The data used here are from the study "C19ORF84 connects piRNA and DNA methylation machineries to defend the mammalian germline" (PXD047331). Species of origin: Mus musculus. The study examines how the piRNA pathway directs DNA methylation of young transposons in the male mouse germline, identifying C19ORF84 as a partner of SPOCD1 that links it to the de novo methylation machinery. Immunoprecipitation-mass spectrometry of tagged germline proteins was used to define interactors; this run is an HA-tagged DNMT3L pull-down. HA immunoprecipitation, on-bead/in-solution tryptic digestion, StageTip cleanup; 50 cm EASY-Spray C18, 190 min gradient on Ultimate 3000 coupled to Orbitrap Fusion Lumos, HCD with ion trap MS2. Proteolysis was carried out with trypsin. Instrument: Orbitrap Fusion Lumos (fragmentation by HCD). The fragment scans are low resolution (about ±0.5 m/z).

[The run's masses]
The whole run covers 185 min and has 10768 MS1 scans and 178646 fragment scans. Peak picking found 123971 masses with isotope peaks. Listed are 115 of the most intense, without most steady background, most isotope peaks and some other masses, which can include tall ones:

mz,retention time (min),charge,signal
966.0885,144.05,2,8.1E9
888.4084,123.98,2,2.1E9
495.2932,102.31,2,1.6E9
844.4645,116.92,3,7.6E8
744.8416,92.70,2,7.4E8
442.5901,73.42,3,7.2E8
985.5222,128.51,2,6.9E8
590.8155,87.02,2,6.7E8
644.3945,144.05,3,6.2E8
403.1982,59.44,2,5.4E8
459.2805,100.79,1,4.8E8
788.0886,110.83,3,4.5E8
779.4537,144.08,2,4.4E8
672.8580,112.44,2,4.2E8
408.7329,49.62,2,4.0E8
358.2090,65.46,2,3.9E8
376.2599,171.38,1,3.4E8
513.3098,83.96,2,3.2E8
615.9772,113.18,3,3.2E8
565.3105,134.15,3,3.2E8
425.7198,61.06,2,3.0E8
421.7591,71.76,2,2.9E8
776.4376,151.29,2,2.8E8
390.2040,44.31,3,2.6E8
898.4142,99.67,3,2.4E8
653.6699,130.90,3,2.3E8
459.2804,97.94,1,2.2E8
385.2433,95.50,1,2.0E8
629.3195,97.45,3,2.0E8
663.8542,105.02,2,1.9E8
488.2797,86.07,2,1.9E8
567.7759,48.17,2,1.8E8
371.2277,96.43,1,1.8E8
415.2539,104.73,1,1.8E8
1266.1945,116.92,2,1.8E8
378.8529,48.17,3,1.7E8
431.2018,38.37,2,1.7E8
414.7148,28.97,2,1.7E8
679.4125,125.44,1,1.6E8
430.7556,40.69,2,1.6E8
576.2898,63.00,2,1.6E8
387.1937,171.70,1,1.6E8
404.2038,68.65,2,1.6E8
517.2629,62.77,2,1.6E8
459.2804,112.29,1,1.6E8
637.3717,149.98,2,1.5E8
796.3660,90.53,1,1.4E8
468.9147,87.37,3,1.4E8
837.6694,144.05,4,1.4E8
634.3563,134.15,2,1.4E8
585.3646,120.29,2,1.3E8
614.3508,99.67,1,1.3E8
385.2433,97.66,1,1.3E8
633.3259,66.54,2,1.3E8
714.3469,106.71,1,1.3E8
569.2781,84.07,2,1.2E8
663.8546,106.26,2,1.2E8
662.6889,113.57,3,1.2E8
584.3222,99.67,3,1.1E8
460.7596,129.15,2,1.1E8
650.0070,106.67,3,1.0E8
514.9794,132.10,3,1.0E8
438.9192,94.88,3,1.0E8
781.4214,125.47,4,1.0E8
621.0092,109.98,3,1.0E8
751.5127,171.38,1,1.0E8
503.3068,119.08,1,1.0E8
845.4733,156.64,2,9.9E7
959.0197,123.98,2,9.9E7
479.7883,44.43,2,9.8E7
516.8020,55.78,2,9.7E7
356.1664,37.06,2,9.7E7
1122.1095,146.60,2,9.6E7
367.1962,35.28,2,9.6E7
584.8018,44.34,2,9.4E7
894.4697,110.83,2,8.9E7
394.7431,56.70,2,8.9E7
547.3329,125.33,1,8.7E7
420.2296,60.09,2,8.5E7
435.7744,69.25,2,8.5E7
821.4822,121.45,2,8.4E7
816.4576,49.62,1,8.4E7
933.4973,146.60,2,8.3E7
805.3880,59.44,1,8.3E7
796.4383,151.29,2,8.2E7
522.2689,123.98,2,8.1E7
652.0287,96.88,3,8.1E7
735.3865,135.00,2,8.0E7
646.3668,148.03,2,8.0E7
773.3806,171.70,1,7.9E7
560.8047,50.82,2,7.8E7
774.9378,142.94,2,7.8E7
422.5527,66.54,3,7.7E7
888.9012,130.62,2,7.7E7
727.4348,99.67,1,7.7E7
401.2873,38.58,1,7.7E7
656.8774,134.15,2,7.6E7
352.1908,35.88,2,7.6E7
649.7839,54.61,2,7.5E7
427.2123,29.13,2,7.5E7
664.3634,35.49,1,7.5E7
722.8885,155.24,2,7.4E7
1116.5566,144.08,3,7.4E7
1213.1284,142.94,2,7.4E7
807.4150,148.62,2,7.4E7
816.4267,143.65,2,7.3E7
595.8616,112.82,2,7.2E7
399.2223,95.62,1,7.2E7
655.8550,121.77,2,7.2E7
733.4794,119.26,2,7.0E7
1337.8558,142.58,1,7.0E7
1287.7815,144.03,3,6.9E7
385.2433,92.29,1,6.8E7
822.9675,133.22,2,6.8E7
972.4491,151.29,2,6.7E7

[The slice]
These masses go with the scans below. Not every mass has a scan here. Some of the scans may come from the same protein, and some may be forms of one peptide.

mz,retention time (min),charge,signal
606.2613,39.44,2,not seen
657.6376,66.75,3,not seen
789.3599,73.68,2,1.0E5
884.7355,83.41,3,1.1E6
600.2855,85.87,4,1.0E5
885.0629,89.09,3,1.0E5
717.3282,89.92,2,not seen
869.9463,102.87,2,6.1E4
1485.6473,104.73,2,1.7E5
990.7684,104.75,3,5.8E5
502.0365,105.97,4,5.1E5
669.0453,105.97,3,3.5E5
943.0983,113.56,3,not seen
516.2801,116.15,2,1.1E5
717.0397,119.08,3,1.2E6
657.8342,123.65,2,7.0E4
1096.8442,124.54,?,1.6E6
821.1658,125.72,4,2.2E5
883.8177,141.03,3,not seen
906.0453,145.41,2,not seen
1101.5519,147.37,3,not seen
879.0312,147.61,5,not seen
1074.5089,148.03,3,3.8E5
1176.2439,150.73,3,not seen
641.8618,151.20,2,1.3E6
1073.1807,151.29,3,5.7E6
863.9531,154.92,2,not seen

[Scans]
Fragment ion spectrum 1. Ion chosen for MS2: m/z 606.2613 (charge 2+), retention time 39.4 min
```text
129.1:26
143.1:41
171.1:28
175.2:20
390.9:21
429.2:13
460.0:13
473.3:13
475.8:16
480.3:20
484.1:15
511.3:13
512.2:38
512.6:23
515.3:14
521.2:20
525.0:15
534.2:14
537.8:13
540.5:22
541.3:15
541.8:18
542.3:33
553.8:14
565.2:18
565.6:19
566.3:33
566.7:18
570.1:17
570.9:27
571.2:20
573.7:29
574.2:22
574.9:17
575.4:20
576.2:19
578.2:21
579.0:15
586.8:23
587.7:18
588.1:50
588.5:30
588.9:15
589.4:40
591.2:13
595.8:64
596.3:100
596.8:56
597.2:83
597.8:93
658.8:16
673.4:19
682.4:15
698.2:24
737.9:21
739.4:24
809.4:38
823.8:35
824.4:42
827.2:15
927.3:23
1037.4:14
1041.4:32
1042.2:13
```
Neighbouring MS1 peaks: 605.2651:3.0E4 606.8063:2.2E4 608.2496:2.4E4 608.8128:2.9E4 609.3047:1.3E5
Labelled peaks: 175.2: y1; 698.2: y5; 927.3: y7; 1041.4: y8; 521.2: y8++; 570.9: y9++; 171.1: b2; 1037.4: b9; 534.2: y4-NH3; 143.1: a2; 1042.2: y8 M+1
Candidate sequences:
1. AVNTQM(ox)C(cam)SER	almost certain
Source protein: Centrosomal protein of 131 kDa (Cep131, Q62036)

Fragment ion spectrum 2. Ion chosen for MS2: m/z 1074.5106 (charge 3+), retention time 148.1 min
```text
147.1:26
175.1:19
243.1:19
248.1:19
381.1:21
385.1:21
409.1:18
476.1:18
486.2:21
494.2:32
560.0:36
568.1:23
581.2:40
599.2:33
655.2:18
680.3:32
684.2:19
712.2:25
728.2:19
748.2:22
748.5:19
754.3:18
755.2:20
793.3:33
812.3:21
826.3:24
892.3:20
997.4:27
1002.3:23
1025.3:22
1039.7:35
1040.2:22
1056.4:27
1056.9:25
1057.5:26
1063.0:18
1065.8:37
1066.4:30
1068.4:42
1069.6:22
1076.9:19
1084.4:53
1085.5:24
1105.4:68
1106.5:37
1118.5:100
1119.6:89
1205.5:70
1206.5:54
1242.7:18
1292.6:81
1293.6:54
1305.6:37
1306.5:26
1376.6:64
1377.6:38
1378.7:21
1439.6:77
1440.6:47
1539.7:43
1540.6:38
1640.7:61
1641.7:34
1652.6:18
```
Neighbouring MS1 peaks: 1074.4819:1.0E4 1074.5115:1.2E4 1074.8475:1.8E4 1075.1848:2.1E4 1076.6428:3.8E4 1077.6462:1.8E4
Labelled peaks: 175.1: y1; 494.2: y3; 248.1: y3++; 680.3: y5; 793.3: y6; 1118.5: y9; 560.0: y9++; 1205.5: y10; 1292.6: y11; 1439.6: y12; 243.1: b2; 684.2: b7; 812.3: b9; 997.4: b11; 1084.4: b12; 728.2: b16++; 476.1: y3-H2O; 1652.6: b19-NH3; 826.3: b19-H2O++; 1056.4: a12; 892.3: y7 or b20++; 1068.4: precursor-H2O+++; 1085.5: b12 M+1; 1119.6: y9 M+1; 1206.5: y10 M+1; 1293.6: y11 M+1; 1440.6: y12 M+1
Candidate sequences:
1. ELPASEGGAGQSPADSGASLFSSPEVLSVW(kyn)ER	about even
Source protein: Rab11 family-interacting protein 5 (Rab11fip5, Q6ZQ33), if the peptide is right

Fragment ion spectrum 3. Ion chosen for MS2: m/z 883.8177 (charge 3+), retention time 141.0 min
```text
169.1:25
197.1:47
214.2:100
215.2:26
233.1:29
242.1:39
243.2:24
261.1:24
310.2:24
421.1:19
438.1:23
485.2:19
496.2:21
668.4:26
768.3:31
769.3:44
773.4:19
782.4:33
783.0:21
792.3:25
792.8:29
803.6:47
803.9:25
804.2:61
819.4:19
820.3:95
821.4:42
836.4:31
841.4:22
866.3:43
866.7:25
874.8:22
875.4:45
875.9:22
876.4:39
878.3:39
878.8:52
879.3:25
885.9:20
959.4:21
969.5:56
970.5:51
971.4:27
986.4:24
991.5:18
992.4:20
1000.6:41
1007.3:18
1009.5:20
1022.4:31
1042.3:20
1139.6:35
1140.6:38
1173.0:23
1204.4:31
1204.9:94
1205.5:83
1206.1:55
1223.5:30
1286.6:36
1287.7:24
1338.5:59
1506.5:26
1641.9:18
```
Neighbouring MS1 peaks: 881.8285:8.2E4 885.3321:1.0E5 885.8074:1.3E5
Labelled peaks: 496.2: y4; 668.4: y6; 969.5: y9; 485.2: y9++; 1139.6: y11; 1286.6: y12; 792.8: y15++; 878.8: y17++; 986.4: y19++; 1204.9: y23++; 803.6: y23+++; 242.1: b2; 438.1: b4; 1009.5: b9; 421.1: b4-NH3; 992.4: b9-NH3; 875.4: b17-H2O++; 214.2: a2; 841.4: y24+++ or b16++; 991.5: b19++ or b9-H2O; 1287.7: y12 M+1
Candidate sequences:
1. QIPVLQTNN(deam)GPSLM(ox)GLSTIATHLVK	more likely than not
2. QIPVLQTN(deam)NGPSLM(ox)GLSTIATHLVK	less likely
The doubt is over which residue is modified.
Source protein: Eukaryotic translation elongation factor 1 epsilon-1 (Eef1e1, Q9D1M4), if the peptide is right

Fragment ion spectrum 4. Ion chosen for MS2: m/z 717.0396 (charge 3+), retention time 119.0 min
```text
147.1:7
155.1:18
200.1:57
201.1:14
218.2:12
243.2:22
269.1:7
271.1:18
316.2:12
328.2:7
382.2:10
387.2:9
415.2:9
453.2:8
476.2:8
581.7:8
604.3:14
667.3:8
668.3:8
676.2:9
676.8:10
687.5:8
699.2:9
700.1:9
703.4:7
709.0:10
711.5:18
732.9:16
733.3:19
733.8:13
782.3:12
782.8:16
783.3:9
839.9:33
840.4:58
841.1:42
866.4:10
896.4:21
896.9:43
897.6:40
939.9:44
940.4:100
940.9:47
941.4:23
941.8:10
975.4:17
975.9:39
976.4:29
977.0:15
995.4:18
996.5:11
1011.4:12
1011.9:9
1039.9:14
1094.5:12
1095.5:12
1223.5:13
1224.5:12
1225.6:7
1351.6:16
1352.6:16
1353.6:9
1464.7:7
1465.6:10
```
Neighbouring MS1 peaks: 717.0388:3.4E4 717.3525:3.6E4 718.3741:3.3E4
Labelled peaks: 147.1: y1; 218.2: y2; 476.2: y4; 604.3: y5; 703.4: y6; 866.4: y7; 995.4: y8; 1094.5: y9; 1223.5: y10; 1351.6: y11; 676.8: y11++; 1464.7: y12; 733.3: y12++; 782.8: y13++; 840.4: y14++; 896.9: y15++; 940.4: y16++; 975.9: y17++; 1011.4: y18++; 1039.9: y19++; 271.1: b4; 453.2: b6-H2O; 243.2: a4; 200.1: b3 or y2-H2O; 996.5: y8 M+1; 1224.5: y10 M+1; 1352.6: y11 M+1
Candidate sequences:
1. AGAASLDVIQEVEYVKEEAK	almost certain
Source protein: Probable ATP-dependent RNA helicase DDX41 (Ddx41, Q91VN6)

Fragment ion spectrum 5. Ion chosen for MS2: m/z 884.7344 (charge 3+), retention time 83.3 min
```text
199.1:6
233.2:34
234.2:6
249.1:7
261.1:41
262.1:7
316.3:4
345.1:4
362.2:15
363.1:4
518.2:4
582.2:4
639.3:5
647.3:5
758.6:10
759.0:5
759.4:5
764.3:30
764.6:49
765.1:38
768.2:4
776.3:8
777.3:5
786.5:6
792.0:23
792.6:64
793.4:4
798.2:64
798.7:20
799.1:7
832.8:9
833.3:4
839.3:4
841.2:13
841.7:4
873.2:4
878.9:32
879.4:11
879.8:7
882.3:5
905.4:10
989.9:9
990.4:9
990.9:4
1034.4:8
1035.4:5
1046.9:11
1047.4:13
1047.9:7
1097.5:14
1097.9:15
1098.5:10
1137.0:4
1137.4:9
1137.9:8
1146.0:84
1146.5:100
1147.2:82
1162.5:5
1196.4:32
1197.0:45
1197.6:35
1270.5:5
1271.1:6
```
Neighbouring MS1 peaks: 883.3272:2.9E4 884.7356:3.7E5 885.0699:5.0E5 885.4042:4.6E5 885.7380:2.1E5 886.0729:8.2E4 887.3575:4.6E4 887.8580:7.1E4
Labelled peaks: 647.3: y6; 776.3: y7; 905.4: y8; 1034.4: y9; 1162.5: y10; 639.3: y11++; 768.2: y13++; 832.8: y14++; 882.3: y15++; 989.9: y17++; 1047.4: y18++; 1097.9: y19++; 1146.5: y20++; 764.6: y20+++; 1197.0: y21++; 798.2: y21+++; 261.1: b2; 362.2: b3; 1137.0: y20-H2O++; 841.2: y22-H2O+++; 233.2: a2; 878.9: precursor-H2O+++; 363.1: b3 M+1; 777.3: y7 M+1; 1035.4: y9 M+1
Candidate sequences:
1. LFTPTNSQVEEEDKEEEENATGR	almost certain
Source protein: Rab11 family-interacting protein 5 (Rab11fip5, Q6ZQ33)

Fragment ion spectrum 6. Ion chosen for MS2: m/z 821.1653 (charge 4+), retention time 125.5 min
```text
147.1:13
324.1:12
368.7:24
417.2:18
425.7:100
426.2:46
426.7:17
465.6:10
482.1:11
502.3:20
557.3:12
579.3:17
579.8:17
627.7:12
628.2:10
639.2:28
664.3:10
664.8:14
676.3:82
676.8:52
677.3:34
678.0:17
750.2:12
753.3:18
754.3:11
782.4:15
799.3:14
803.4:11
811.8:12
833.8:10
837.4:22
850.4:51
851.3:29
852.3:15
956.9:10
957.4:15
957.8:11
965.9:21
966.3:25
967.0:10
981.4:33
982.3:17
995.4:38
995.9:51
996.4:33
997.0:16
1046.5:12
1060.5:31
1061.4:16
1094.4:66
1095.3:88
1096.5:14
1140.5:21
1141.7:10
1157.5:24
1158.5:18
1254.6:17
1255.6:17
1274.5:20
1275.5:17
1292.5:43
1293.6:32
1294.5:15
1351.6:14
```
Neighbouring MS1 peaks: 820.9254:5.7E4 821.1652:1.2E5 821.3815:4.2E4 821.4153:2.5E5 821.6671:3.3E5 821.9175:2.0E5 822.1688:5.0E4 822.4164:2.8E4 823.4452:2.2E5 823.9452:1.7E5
Labelled peaks: 753.3: y6; 850.4: y7; 425.7: y7++; 1060.5: y9; 1157.5: y10; 579.3: y10++; 1254.6: y11; 627.7: y11++; 1351.6: y12; 676.3: y12++; 833.8: y15++; 995.9: y18++; 664.3: y18+++; 482.1: b5; 981.4: b10; 1094.4: b11; 1292.5: b13; 966.3: b19++; 1140.5: y10-NH3; 1274.5: b13-H2O; 799.3: b16-H2O++; 956.9: b19-H2O++; 1046.5: y19++ or y29+++; 754.3: y6 M+1; 851.3: y7 M+1; 982.3: b10 M+1; 1061.4: y9 M+1; 1141.7: y10-NH3 M+1; 1158.5: y10 M+1; 1255.6: y11 M+1; 1275.5: b13-H2O M+1; 1293.6: b13 M+1
Candidate sequences:
1. GSSIHSGPEELPTPPEPAFPPPPLPPWASHR	highly likely
Source protein: Rab11 family-interacting protein 5 (Rab11fip5, Q6ZQ33)

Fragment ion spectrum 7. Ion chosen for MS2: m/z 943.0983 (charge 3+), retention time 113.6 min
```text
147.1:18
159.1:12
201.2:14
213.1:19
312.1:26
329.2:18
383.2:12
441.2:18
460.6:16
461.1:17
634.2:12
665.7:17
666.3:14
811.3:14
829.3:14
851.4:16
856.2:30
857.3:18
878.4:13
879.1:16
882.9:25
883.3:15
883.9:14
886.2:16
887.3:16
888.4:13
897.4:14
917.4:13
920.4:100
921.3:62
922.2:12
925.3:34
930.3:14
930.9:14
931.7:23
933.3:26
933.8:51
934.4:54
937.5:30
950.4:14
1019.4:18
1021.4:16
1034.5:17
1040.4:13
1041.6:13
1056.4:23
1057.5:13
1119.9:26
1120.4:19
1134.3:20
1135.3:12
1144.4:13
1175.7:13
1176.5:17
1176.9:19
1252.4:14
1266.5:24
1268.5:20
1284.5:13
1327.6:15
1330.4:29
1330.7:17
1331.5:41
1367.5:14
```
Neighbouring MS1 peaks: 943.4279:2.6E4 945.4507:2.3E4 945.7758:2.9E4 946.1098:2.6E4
Labelled peaks: 920.4: y8; 460.6: y8++; 1019.4: y9; 1134.3: y10; 1330.4: y12; 665.7: y12++; 886.2: y16++; 201.2: b2; 829.3: b9; 1056.4: b11; 1268.5: b13; 1367.5: b14; 933.8: y17-H2O++; 312.1: b3-NH3; 811.3: b9-H2O; 925.3: b10-NH3; 329.2: b3 or b7++; 921.3: y8 M+1; 1057.5: b11 M+1; 1135.3: y10 M+1
Candidate sequences:
1. AEQLASGGDLNPDVEPVDVPEDEM(ox)AGR picked at isotope +1	highly likely
Source protein: Piezo-type mechanosensitive ion channel component 1 (Piezo1, E2JF22)

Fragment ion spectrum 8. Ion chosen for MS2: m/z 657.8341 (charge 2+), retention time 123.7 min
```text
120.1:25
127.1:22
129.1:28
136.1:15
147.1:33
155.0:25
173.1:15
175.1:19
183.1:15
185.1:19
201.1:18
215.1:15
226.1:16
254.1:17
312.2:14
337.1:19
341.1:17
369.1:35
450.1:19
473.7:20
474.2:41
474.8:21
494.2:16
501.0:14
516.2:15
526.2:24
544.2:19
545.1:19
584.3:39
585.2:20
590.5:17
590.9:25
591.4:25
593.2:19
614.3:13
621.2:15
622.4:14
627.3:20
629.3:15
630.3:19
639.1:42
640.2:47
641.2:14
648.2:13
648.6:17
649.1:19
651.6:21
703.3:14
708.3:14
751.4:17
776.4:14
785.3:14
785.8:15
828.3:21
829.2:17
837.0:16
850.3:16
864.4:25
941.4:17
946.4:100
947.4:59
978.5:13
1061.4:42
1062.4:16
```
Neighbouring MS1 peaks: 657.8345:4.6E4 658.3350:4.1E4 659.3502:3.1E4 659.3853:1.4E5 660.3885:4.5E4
Labelled peaks: 175.1: y1; 946.4: y8; 474.2: y8++; 1061.4: y9; 629.3: y11++; 155.0: b2; 254.1: b3; 369.1: b4; 127.1: a2; 226.1: a3; 341.1: a4; 649.1: precursor-H2O++; 120.1: imm. F; 947.4: y8 M+1; 1062.4: y9 M+1
Candidate sequences:
1. GPVDPANWFGVR	almost certain
Source protein: Piezo-type mechanosensitive ion channel component 1 (Piezo1, E2JF22)

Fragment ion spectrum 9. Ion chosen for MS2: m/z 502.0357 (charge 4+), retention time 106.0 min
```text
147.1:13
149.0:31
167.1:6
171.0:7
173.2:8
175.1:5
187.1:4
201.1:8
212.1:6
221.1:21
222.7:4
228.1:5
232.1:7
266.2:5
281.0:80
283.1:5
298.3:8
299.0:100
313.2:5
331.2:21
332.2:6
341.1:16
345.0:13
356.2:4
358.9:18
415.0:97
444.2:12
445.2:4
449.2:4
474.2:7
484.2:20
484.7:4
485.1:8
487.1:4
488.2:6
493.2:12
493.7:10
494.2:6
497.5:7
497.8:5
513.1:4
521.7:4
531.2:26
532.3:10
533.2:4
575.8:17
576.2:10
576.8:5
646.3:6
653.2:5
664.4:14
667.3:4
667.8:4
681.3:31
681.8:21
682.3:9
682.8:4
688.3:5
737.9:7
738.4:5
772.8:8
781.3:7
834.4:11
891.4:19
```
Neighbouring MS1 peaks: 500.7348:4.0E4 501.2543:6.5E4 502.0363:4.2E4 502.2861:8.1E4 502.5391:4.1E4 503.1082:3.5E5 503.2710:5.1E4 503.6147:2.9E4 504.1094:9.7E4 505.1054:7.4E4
Labelled peaks: 232.1: y2; 331.2: y3; 444.2: y4; 531.2: y5; 484.2: b9++; 575.8: b11++; 681.3: b14++; 737.9: b15++; 891.4: b8-H2O; 445.2: y4 M+1; 532.3: y5 M+1
Candidate sequences:
1. DSDKRPPLGLAPGGLSLVGR	almost certain
Source protein: Protein Wiz (Wiz, O88286)

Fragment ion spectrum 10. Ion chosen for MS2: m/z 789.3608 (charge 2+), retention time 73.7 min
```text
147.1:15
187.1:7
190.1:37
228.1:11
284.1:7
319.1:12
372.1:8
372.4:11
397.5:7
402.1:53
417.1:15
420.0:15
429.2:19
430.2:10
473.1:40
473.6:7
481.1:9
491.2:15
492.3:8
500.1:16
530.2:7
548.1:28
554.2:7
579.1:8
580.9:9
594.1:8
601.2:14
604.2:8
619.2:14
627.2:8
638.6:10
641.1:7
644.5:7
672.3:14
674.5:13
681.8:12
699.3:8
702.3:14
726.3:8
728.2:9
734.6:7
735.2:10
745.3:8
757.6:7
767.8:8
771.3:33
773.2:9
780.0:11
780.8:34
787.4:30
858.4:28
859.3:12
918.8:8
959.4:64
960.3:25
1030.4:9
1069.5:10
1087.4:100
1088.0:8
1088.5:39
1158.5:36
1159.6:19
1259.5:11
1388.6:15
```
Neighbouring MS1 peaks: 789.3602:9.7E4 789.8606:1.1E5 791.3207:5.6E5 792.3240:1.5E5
Labelled peaks: 147.1: y1; 372.1: y3; 429.2: y4; 500.1: y5; 672.3: y7; 787.4: y8; 858.4: y9; 959.4: y10; 1030.4: y11; 1087.4: y12; 1158.5: y13; 1259.5: y14; 1388.6: y15; 190.1: b1; 319.1: b2; 420.0: b3; 491.2: b4; 548.1: b5; 619.2: b6; 1069.5: y12-H2O; 402.1: b3-H2O; 473.1: b4-H2O; 530.2: b5-H2O; 702.3: b7-H2O; 773.2: b8-H2O; 601.2: y6 or b6-H2O; 859.3: y9 M+1; 960.3: y10 M+1; 1159.6: y13 M+1
Candidate sequences:
1. (ac)-M(ox)ETAGATADATAGPQK	almost certain
Source protein: U2 small nuclear ribonucleoprotein auxiliary factor 35 kDa subunit-related protein 2 (Zrsr2, Q62377)

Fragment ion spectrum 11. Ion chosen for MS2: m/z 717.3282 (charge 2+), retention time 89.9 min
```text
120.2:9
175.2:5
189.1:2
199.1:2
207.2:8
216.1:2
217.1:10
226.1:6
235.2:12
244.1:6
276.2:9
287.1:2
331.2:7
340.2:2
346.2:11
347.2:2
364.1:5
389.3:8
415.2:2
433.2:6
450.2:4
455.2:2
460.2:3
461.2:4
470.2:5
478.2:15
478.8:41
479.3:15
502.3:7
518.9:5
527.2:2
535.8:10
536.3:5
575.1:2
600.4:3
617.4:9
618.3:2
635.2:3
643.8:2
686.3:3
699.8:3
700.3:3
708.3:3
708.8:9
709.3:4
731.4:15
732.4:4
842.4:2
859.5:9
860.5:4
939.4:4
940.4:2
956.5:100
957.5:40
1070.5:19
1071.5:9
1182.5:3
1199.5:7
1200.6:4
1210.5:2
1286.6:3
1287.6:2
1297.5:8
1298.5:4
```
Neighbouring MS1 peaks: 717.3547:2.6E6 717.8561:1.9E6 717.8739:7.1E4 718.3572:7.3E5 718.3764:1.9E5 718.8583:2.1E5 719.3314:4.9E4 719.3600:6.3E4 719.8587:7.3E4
Labelled peaks: no assignments
Candidate sequences: unidentified

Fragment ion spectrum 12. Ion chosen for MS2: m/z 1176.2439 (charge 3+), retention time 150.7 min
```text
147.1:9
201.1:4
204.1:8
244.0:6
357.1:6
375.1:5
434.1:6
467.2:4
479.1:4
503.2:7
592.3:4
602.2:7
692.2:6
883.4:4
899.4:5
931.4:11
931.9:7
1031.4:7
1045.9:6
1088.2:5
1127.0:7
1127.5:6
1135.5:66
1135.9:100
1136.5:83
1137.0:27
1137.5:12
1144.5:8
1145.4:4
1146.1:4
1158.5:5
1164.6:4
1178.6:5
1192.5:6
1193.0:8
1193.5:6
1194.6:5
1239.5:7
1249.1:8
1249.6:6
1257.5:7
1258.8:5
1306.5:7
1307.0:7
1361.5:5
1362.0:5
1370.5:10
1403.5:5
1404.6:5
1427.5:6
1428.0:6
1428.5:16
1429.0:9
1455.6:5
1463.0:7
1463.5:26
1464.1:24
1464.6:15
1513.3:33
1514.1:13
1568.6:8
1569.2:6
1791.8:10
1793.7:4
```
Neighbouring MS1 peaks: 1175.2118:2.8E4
Labelled peaks: 147.1: y1; 204.1: y2; 434.1: y4; 692.2: y6; 1306.5: y11; 1403.5: y12; 1791.8: y15; 1135.9: y19++; 1192.5: y20++; 1249.1: y21++; 1370.5: y23++; 1427.5: y24++; 1463.5: y25++; 375.1: b4; 503.2: b5; 602.2: b6; 1031.4: b10; 1144.5: b11; 1257.5: b12; 244.0: b3-H2O; 357.1: b4-H2O; 899.4: b9-NH3; 1145.4: b11 M+1; 1404.6: y12 M+1
Candidate sequences:
1. SSSLQVADQDLLPPFHPYQPLEC(cam)IVEETEGK	almost certain
Source protein: Ankyrin repeat and KH domain containing 1 (Ankhd1, E9PUR0)

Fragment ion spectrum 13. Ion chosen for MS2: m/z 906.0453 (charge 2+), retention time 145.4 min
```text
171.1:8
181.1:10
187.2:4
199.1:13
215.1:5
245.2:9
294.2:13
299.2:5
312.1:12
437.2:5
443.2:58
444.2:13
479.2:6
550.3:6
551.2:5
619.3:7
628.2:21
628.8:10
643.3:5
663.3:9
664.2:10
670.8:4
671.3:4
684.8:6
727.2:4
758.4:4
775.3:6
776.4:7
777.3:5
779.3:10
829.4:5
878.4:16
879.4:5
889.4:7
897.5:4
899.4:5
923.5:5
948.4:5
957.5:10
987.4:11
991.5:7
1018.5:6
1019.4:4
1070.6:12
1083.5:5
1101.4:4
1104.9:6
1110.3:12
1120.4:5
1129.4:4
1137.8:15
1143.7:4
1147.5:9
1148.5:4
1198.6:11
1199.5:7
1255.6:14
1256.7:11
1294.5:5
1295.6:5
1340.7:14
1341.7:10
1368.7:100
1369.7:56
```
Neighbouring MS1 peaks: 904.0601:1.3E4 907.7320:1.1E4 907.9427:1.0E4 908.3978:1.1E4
Labelled peaks: 245.2: y2; 443.2: y4; 171.1: b2; 619.3: b6; 829.4: b8; 957.5: b9; 479.2: b9++; 1070.6: b10; 1198.6: b11; 1255.6: b12; 628.2: b12++; 1368.7: b13; 1340.7: a13; 444.2: y4 M+1; 1199.5: b11 M+1; 1256.7: b12 M+1; 1369.7: b13 M+1
Candidate sequences:
1. GILHPTPIQIQGIPTIL	almost certain
Source protein: Probable ATP-dependent RNA helicase DDX41 (Ddx41, Q91VN6)

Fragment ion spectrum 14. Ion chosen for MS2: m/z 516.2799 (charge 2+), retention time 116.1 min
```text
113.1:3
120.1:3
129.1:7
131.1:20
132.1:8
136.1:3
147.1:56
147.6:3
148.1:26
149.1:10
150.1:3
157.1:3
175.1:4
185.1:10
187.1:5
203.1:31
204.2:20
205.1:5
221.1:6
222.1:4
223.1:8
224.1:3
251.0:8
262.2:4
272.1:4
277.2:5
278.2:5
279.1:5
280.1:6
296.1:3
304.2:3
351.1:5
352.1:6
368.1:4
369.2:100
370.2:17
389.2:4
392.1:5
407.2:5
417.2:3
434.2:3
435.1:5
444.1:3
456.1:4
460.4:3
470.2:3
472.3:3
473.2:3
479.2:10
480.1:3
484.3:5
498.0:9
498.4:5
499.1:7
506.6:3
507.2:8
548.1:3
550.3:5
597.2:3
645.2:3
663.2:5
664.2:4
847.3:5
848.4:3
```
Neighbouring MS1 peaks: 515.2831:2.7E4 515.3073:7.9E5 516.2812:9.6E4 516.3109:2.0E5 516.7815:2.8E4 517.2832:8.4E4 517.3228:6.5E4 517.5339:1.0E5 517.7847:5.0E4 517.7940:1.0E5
Labelled peaks: no assignments
Candidate sequences: none found

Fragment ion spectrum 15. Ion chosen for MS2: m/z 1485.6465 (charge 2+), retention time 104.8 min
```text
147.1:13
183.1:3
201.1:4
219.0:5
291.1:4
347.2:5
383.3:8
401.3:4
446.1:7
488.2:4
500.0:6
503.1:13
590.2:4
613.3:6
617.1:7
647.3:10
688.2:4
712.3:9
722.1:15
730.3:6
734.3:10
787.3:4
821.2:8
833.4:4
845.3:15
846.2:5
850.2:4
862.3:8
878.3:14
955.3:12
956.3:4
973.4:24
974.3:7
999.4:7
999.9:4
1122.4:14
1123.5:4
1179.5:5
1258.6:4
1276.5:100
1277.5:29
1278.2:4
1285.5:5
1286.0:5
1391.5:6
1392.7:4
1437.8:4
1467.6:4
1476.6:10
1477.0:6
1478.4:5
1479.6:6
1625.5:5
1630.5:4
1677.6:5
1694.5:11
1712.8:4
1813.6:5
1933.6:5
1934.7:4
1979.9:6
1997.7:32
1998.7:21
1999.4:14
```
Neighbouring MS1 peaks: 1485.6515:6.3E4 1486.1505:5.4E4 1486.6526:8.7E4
Labelled peaks: 446.1: y4; 503.1: y5; 590.2: y6; 647.3: y7; 734.3: y8; 821.2: y9; 878.3: y10; 1122.4: y12; 1179.5: y13; 1276.5: y14; 1391.5: y15; 1478.4: y16; 1625.5: y17; 1813.6: y19; 1997.7: y21; 999.4: y21++; 1285.5: y26++; 401.3: b4; 488.2: b5; 617.1: b6; 730.3: b7; 845.3: b8; 973.4: b9; 1694.5: b16; 1979.9: y21-H2O; 712.3: b7-H2O; 955.3: b9-H2O; 1677.6: b16-NH3; 1476.6: precursor-H2O++; 846.2: b8 M+1; 974.3: b9 M+1; 1123.5: y12 M+1; 1277.5: y14 M+1; 1998.7: y21 M+1
Candidate sequences:
1. VSVDSELDQPSTSM(ox)SDPGPFGSSGSGPSSR	almost certain
Source protein: Rab11 family-interacting protein 5 (Rab11fip5, Q6ZQ33)

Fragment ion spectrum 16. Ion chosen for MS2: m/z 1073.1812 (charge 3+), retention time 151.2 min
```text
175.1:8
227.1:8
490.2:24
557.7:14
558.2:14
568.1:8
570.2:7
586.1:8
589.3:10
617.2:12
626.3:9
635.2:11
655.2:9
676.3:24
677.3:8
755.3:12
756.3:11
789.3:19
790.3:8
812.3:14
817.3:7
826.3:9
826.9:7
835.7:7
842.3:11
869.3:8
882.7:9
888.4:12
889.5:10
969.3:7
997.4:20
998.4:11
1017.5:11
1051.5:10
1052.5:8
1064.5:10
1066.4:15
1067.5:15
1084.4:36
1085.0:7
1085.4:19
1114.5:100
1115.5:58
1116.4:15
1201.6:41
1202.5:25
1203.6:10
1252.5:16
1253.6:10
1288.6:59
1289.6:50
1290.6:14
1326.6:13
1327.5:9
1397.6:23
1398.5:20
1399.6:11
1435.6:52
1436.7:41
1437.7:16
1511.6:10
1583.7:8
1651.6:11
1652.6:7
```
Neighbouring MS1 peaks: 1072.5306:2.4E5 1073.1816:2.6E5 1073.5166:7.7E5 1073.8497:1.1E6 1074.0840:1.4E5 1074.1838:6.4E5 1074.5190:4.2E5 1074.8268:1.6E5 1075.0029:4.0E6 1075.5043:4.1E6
Labelled peaks: 175.1: y1; 490.2: y3; 589.3: y4; 676.3: y5; 789.3: y6; 888.4: y7; 1017.5: y8; 1114.5: y9; 557.7: y9++; 1201.6: y10; 1288.6: y11; 1435.6: y12; 812.3: b9; 869.3: b10; 997.4: b11; 1084.4: b12; 1252.5: b14; 1511.6: b17; 835.7: b19++; 1066.4: b12-H2O; 1651.6: b19-H2O; 826.3: b19-H2O++; 969.3: a11; 882.7: y16++ or b20-H2O++; 677.3: y5 M+1; 790.3: y6 M+1; 998.4: b11 M+1; 1115.5: y9 M+1; 1202.5: y10 M+1; 1253.6: b14 M+1; 1289.6: y11 M+1; 1436.7: y12 M+1
Candidate sequences:
1. ELPASEGGAGQSPADSGASLFSSPEVLSVWER	almost certain
Source protein: Rab11 family-interacting protein 5 (Rab11fip5, Q6ZQ33)

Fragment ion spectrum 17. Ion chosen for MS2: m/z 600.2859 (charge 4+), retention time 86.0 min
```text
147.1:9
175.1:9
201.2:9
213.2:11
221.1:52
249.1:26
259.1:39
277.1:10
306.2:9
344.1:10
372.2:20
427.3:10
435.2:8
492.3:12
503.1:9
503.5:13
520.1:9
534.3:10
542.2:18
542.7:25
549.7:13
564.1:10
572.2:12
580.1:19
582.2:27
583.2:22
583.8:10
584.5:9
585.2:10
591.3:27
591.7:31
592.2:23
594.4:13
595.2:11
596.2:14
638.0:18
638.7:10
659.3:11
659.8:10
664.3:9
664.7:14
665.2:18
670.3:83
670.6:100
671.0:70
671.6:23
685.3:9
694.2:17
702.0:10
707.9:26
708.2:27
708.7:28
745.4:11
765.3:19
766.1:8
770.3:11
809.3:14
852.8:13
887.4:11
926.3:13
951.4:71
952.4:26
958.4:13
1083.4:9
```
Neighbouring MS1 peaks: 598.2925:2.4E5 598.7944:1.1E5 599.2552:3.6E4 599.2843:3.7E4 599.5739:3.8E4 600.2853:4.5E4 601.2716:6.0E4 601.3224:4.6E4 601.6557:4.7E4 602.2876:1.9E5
Labelled peaks: 175.1: y1; 770.3: y7; 1083.4: y10; 659.3: y12++; 670.6: y19+++; 708.2: y20+++; 277.1: b2; 259.1: b2-H2O; 372.2: b3-H2O; 249.1: a2
Candidate sequences:
1. EM(ox)LPGTLHGEPHPSEGPWGTPR	highly likely
Source protein: Protein Wiz (Wiz, O88286)

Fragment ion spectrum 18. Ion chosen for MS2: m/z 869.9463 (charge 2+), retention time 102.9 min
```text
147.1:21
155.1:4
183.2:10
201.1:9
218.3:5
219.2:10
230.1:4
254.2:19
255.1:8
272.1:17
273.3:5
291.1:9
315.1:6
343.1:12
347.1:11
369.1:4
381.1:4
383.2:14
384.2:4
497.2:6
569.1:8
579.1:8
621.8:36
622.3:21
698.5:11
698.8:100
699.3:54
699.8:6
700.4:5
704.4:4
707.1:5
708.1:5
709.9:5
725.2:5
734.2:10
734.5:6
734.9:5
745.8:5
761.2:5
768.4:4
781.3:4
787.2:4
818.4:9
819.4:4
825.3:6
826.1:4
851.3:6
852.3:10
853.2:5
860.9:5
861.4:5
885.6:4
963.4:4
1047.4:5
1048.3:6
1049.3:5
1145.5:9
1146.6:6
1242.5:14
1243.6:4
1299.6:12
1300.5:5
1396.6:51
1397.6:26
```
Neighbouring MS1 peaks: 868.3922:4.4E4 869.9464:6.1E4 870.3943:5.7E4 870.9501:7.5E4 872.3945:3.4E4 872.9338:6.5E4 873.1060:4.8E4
Labelled peaks: 147.1: y1; 347.1: y3; 818.4: y8; 1048.3: y10; 1145.5: y11; 1242.5: y12; 621.8: y12++; 1299.6: y13; 1396.6: y14; 698.8: y14++; 734.2: y15++; 201.1: b2; 272.1: b3; 343.1: b4; 497.2: b6; 183.2: b2-H2O; 254.2: b3-H2O; 315.1: a4; 860.9: precursor-H2O++; 819.4: y8 M+1; 1049.3: y10 M+1; 1146.6: y11 M+1; 1243.6: y12 M+1; 1300.5: y13 M+1; 1397.6: y14 M+1
Candidate sequences:
1. LSAAPGPPDDGTLLSEAK	almost certain
Source protein: Centrosomal protein of 131 kDa (Cep131, Q62036)

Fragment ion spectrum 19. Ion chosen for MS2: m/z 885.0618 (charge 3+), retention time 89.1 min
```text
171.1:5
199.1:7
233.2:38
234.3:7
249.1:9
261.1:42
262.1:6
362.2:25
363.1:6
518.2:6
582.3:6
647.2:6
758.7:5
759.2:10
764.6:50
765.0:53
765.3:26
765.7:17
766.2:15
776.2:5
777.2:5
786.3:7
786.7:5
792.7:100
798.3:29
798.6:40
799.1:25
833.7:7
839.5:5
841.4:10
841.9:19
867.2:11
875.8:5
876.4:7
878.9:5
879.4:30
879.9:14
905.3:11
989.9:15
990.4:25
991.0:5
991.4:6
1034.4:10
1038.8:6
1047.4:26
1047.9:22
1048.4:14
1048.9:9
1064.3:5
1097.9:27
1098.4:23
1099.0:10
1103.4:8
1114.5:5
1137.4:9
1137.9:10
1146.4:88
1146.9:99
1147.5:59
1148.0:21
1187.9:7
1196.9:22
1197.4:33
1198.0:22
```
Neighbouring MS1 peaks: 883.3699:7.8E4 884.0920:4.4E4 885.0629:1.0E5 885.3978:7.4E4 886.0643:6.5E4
Relative to scan 5, this peptide measures about 0.98 Da heavier. Recurring here: scan 5's y8, y9, y18++, y19++, y20++, y20+++, y21++ and y21+++.
Labelled peaks: 518.2: y5; 647.2: y6; 776.2: y7; 905.3: y8; 1034.4: y9; 990.4: y17++; 1047.4: y18++; 1097.9: y19++; 1146.9: y20++; 765.0: y20+++; 1197.4: y21++; 798.6: y21+++; 261.1: b2; 362.2: b3; 1137.4: y20-H2O++; 233.2: a2; 879.4: precursor-H2O+++; 363.1: b3 M+1
Candidate sequences:
1. LFTPTNSQ(deam)VEEEDKEEEENATGR	about even
2. LFTPTN(deam)SQVEEEDKEEEENATGR	less likely
The doubt is over which residue is modified.
Source protein: Rab11 family-interacting protein 5 (Rab11fip5, Q6ZQ33), if the peptide is right

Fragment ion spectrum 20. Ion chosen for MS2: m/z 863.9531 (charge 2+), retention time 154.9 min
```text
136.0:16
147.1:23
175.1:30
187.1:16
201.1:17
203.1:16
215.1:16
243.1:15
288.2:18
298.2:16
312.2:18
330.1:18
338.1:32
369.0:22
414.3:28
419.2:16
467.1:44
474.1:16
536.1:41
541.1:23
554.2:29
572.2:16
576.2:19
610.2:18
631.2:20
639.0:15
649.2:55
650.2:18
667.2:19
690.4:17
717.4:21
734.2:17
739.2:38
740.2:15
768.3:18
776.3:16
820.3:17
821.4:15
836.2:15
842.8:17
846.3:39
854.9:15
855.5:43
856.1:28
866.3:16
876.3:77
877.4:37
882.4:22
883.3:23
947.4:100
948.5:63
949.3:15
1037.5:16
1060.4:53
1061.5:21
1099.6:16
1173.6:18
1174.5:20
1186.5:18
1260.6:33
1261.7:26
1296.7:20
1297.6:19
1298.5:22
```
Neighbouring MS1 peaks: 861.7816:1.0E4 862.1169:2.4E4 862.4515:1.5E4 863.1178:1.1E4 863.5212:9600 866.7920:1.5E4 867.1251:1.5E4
Labelled peaks: 175.1: y1; 288.2: y2; 576.2: y4; 739.2: y5; 876.3: y6; 947.4: y7; 474.1: y7++; 1060.4: y8; 1173.6: y9; 1260.6: y10; 338.1: b3; 467.1: b4; 554.2: b5; 667.2: b6; 536.1: b5-H2O; 649.2: b6-H2O; 854.9: precursor-H2O++; 136.0: imm. Y; 740.2: y5 M+1; 877.4: y6 M+1; 948.5: y7 M+1; 1061.5: y8 M+1; 1261.7: y10 M+1
Candidate sequences:
1. (pyro)-QLLESLLAHYC(cam)QLR	almost certain
Source protein: Isoform 2 of GATOR2 complex protein WDR59 (Wdr59, Q8C0M0-2) (or a close relative)

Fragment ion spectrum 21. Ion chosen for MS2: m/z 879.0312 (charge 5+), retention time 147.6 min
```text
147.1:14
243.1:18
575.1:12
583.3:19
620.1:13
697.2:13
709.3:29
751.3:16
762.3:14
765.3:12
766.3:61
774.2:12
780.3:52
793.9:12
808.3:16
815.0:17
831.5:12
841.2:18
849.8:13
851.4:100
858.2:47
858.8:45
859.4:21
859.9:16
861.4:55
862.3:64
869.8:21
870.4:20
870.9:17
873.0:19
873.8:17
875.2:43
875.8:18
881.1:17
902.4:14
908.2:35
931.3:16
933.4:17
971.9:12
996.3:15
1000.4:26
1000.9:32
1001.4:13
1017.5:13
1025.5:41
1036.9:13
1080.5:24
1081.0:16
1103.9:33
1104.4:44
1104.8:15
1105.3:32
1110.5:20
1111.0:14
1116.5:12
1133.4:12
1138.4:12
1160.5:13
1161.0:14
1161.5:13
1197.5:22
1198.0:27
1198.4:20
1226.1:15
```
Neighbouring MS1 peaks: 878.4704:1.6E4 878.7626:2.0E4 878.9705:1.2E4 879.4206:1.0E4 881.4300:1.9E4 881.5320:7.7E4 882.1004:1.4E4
Labelled peaks: 831.5: y6; 902.4: y7; 1017.5: y8; 1116.5: y9; 815.0: y14++; 858.8: y15++; 908.2: y16++; 875.2: b15++; 931.3: b16++; 1104.4: b19++; 1161.0: b20++; 774.2: b20+++; 1000.4: y8-NH3; 1133.4: b10-NH3
Candidate sequences:
1. FEESKEVAETSM(ox)HNLLETDIEQVSQLSALVDAQLDYHR	highly likely
Source protein: Endophilin-A2 (Sh3gl1, Q62419)

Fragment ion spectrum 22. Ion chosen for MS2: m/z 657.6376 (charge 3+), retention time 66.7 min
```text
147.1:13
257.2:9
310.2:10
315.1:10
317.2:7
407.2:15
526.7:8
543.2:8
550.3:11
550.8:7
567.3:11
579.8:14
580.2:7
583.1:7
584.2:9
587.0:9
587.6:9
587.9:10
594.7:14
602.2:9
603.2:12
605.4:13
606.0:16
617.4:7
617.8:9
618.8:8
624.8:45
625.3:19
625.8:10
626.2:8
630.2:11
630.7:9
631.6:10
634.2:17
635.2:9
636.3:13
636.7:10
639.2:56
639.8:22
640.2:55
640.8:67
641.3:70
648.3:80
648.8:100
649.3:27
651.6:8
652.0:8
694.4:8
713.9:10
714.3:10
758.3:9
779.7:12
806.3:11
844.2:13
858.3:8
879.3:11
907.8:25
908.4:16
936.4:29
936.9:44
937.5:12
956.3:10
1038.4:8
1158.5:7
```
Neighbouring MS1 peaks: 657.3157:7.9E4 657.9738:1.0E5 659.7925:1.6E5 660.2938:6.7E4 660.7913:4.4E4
Labelled peaks: 147.1: y1; 636.3: y10++; 779.7: y13++; 844.2: y14++; 879.3: y15++; 907.8: y16++; 936.4: y17++; 624.8: y17+++; 648.3: y5-H2O; 407.2: b9++ or y6++; 579.8: y9++ or b12++; 652.0: precursor-H2O+++
Candidate sequences:
1. VGGAEGTKLDDDFKDM(ox)EK	almost certain
Source protein: Endophilin-A2 (Sh3gl1, Q62419)

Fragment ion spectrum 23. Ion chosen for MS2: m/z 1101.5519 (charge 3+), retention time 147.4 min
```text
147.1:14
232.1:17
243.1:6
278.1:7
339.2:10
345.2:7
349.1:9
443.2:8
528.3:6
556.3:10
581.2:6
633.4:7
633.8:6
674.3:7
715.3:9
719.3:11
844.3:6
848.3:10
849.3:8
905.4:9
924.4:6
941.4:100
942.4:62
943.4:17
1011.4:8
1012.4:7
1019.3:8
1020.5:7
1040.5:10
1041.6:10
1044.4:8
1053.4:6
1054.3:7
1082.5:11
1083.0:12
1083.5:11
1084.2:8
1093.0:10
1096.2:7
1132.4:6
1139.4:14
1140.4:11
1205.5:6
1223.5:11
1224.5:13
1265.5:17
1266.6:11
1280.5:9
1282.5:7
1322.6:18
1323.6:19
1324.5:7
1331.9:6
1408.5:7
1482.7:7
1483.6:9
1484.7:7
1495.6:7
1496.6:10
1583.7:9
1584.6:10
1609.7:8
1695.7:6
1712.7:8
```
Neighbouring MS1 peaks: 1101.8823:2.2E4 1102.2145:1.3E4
Labelled peaks: 232.1: y2; 345.2: y3; 715.3: y6; 844.3: y7; 941.4: y8; 1040.5: y9; 1265.5: y11; 633.4: y11++; 1322.6: y12; 1482.7: y13; 1583.7: y14; 1712.7: y15; 1083.0: y19++; 243.1: b2; 443.2: b4; 556.3: b5; 719.3: b6; 848.3: b7; 1011.4: b8; 1139.4: b9; 1019.3: b17++; 1132.4: b19++; 924.4: y8-NH3; 1695.7: y15-NH3; 528.3: a5; 942.4: y8 M+1; 1140.4: b9 M+1; 1266.6: y11 M+1; 1323.6: y12 M+1; 1584.6: y14 M+1
Candidate sequences:
1. LEEALYEYQPLQIETC(cam)GPQVPEQELLGR	almost certain
Source protein: CDK-activating kinase assembly factor MAT1 (Mnat1, P51949)

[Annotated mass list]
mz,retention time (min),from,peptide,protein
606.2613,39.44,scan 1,AVNTQM(ox)C(cam)SER,Cep131
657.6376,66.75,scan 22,VGGAEGTKLDDDFKDM(ox)EK,Sh3gl1
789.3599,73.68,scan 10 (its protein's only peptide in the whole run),(ac)-M(ox)ETAGATADATAGPQK,Zrsr2 (rests on one peptide)
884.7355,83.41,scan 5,LFTPTNSQVEEEDKEEEENATGR,Rab11fip5
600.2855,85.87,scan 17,EM(ox)LPGTLHGEPHPSEGPWGTPR,Wiz
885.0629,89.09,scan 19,LFTPTNSQ(deam)VEEEDKEEEENATGR (uncertain),"Rab11fip5, if the peptide is right"
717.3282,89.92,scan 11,not assigned,-
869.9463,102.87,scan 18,LSAAPGPPDDGTLLSEAK,Cep131
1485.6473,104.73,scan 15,VSVDSELDQPSTSM(ox)SDPGPFGSSGSGPSSR,Rab11fip5
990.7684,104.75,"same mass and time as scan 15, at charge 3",VSVDSELDQPSTSM(ox)SDPGPFGSSGSGPSSR,Rab11fip5
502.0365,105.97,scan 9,DSDKRPPLGLAPGGLSLVGR,Wiz
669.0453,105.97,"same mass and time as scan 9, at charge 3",DSDKRPPLGLAPGGLSLVGR,Wiz
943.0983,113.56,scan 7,AEQLASGGDLNPDVEPVDVPEDEM(ox)AGR picked at isotope +1,Piezo1
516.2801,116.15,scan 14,not assigned,-
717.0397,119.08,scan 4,AGAASLDVIQEVEYVKEEAK,Ddx41
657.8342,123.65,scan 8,GPVDPANWFGVR,Piezo1
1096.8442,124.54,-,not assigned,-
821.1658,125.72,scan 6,GSSIHSGPEELPTPPEPAFPPPPLPPWASHR,Rab11fip5
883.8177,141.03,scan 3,QIPVLQTNN(deam)GPSLM(ox)GLSTIATHLVK (uncertain),"Eef1e1, if the peptide is right"
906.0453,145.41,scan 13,GILHPTPIQIQGIPTIL,Ddx41
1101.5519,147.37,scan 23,LEEALYEYQPLQIETC(cam)GPQVPEQELLGR,Mnat1
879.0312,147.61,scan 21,FEESKEVAETSM(ox)HNLLETDIEQVSQLSALVDAQLDYHR,Sh3gl1
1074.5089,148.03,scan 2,ELPASEGGAGQSPADSGASLFSSPEVLSVW(kyn)ER (only a guess),"Rab11fip5, if the peptide is right"
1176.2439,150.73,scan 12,SSSLQVADQDLLPPFHPYQPLEC(cam)IVEETEGK,Ankhd1
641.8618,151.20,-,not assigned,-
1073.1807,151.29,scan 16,ELPASEGGAGQSPADSGASLFSSPEVLSVWER,Rab11fip5
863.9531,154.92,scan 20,(pyro)-QLLESLLAHYC(cam)QLR,Wdr59 (or a close relative)

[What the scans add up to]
- Scans 1 and 18: 2 peptides of Centrosomal protein of 131 kDa (Cep131, Q62036). These scans cover residues 493-510 and 961-970 of its 1060 residues.
- Scans 4 and 13: 2 peptides of Probable ATP-dependent RNA helicase DDX41 (Ddx41, Q91VN6). These scans cover residues 200-216 and 401-420 of its 622 residues.
- Scans 5, 6, 15 and 16: 4 peptides of Rab11 family-interacting protein 5 (Rab11fip5, Q6ZQ33). These scans cover residues 736-765, 781-812, 919-941 and 1116-1146 of its 1353 residues. Scans 2 and 19 may belong here too.
- Scans 7 and 8: 2 peptides of Piezo-type mechanosensitive ion channel component 1 (Piezo1, E2JF22). These scans cover residues 904-915 and 1465-1491 of its 2547 residues.
- Scans 9 and 17: 2 peptides of Protein Wiz (Wiz, O88286). These scans cover residues 1221-1242 and 1507-1526 of its 1684 residues.
- Scans 21 and 22: 2 peptides of Endophilin-A2 (Sh3gl1, Q62419). These scans cover residues 21-38 and 190-227 of its 368 residues.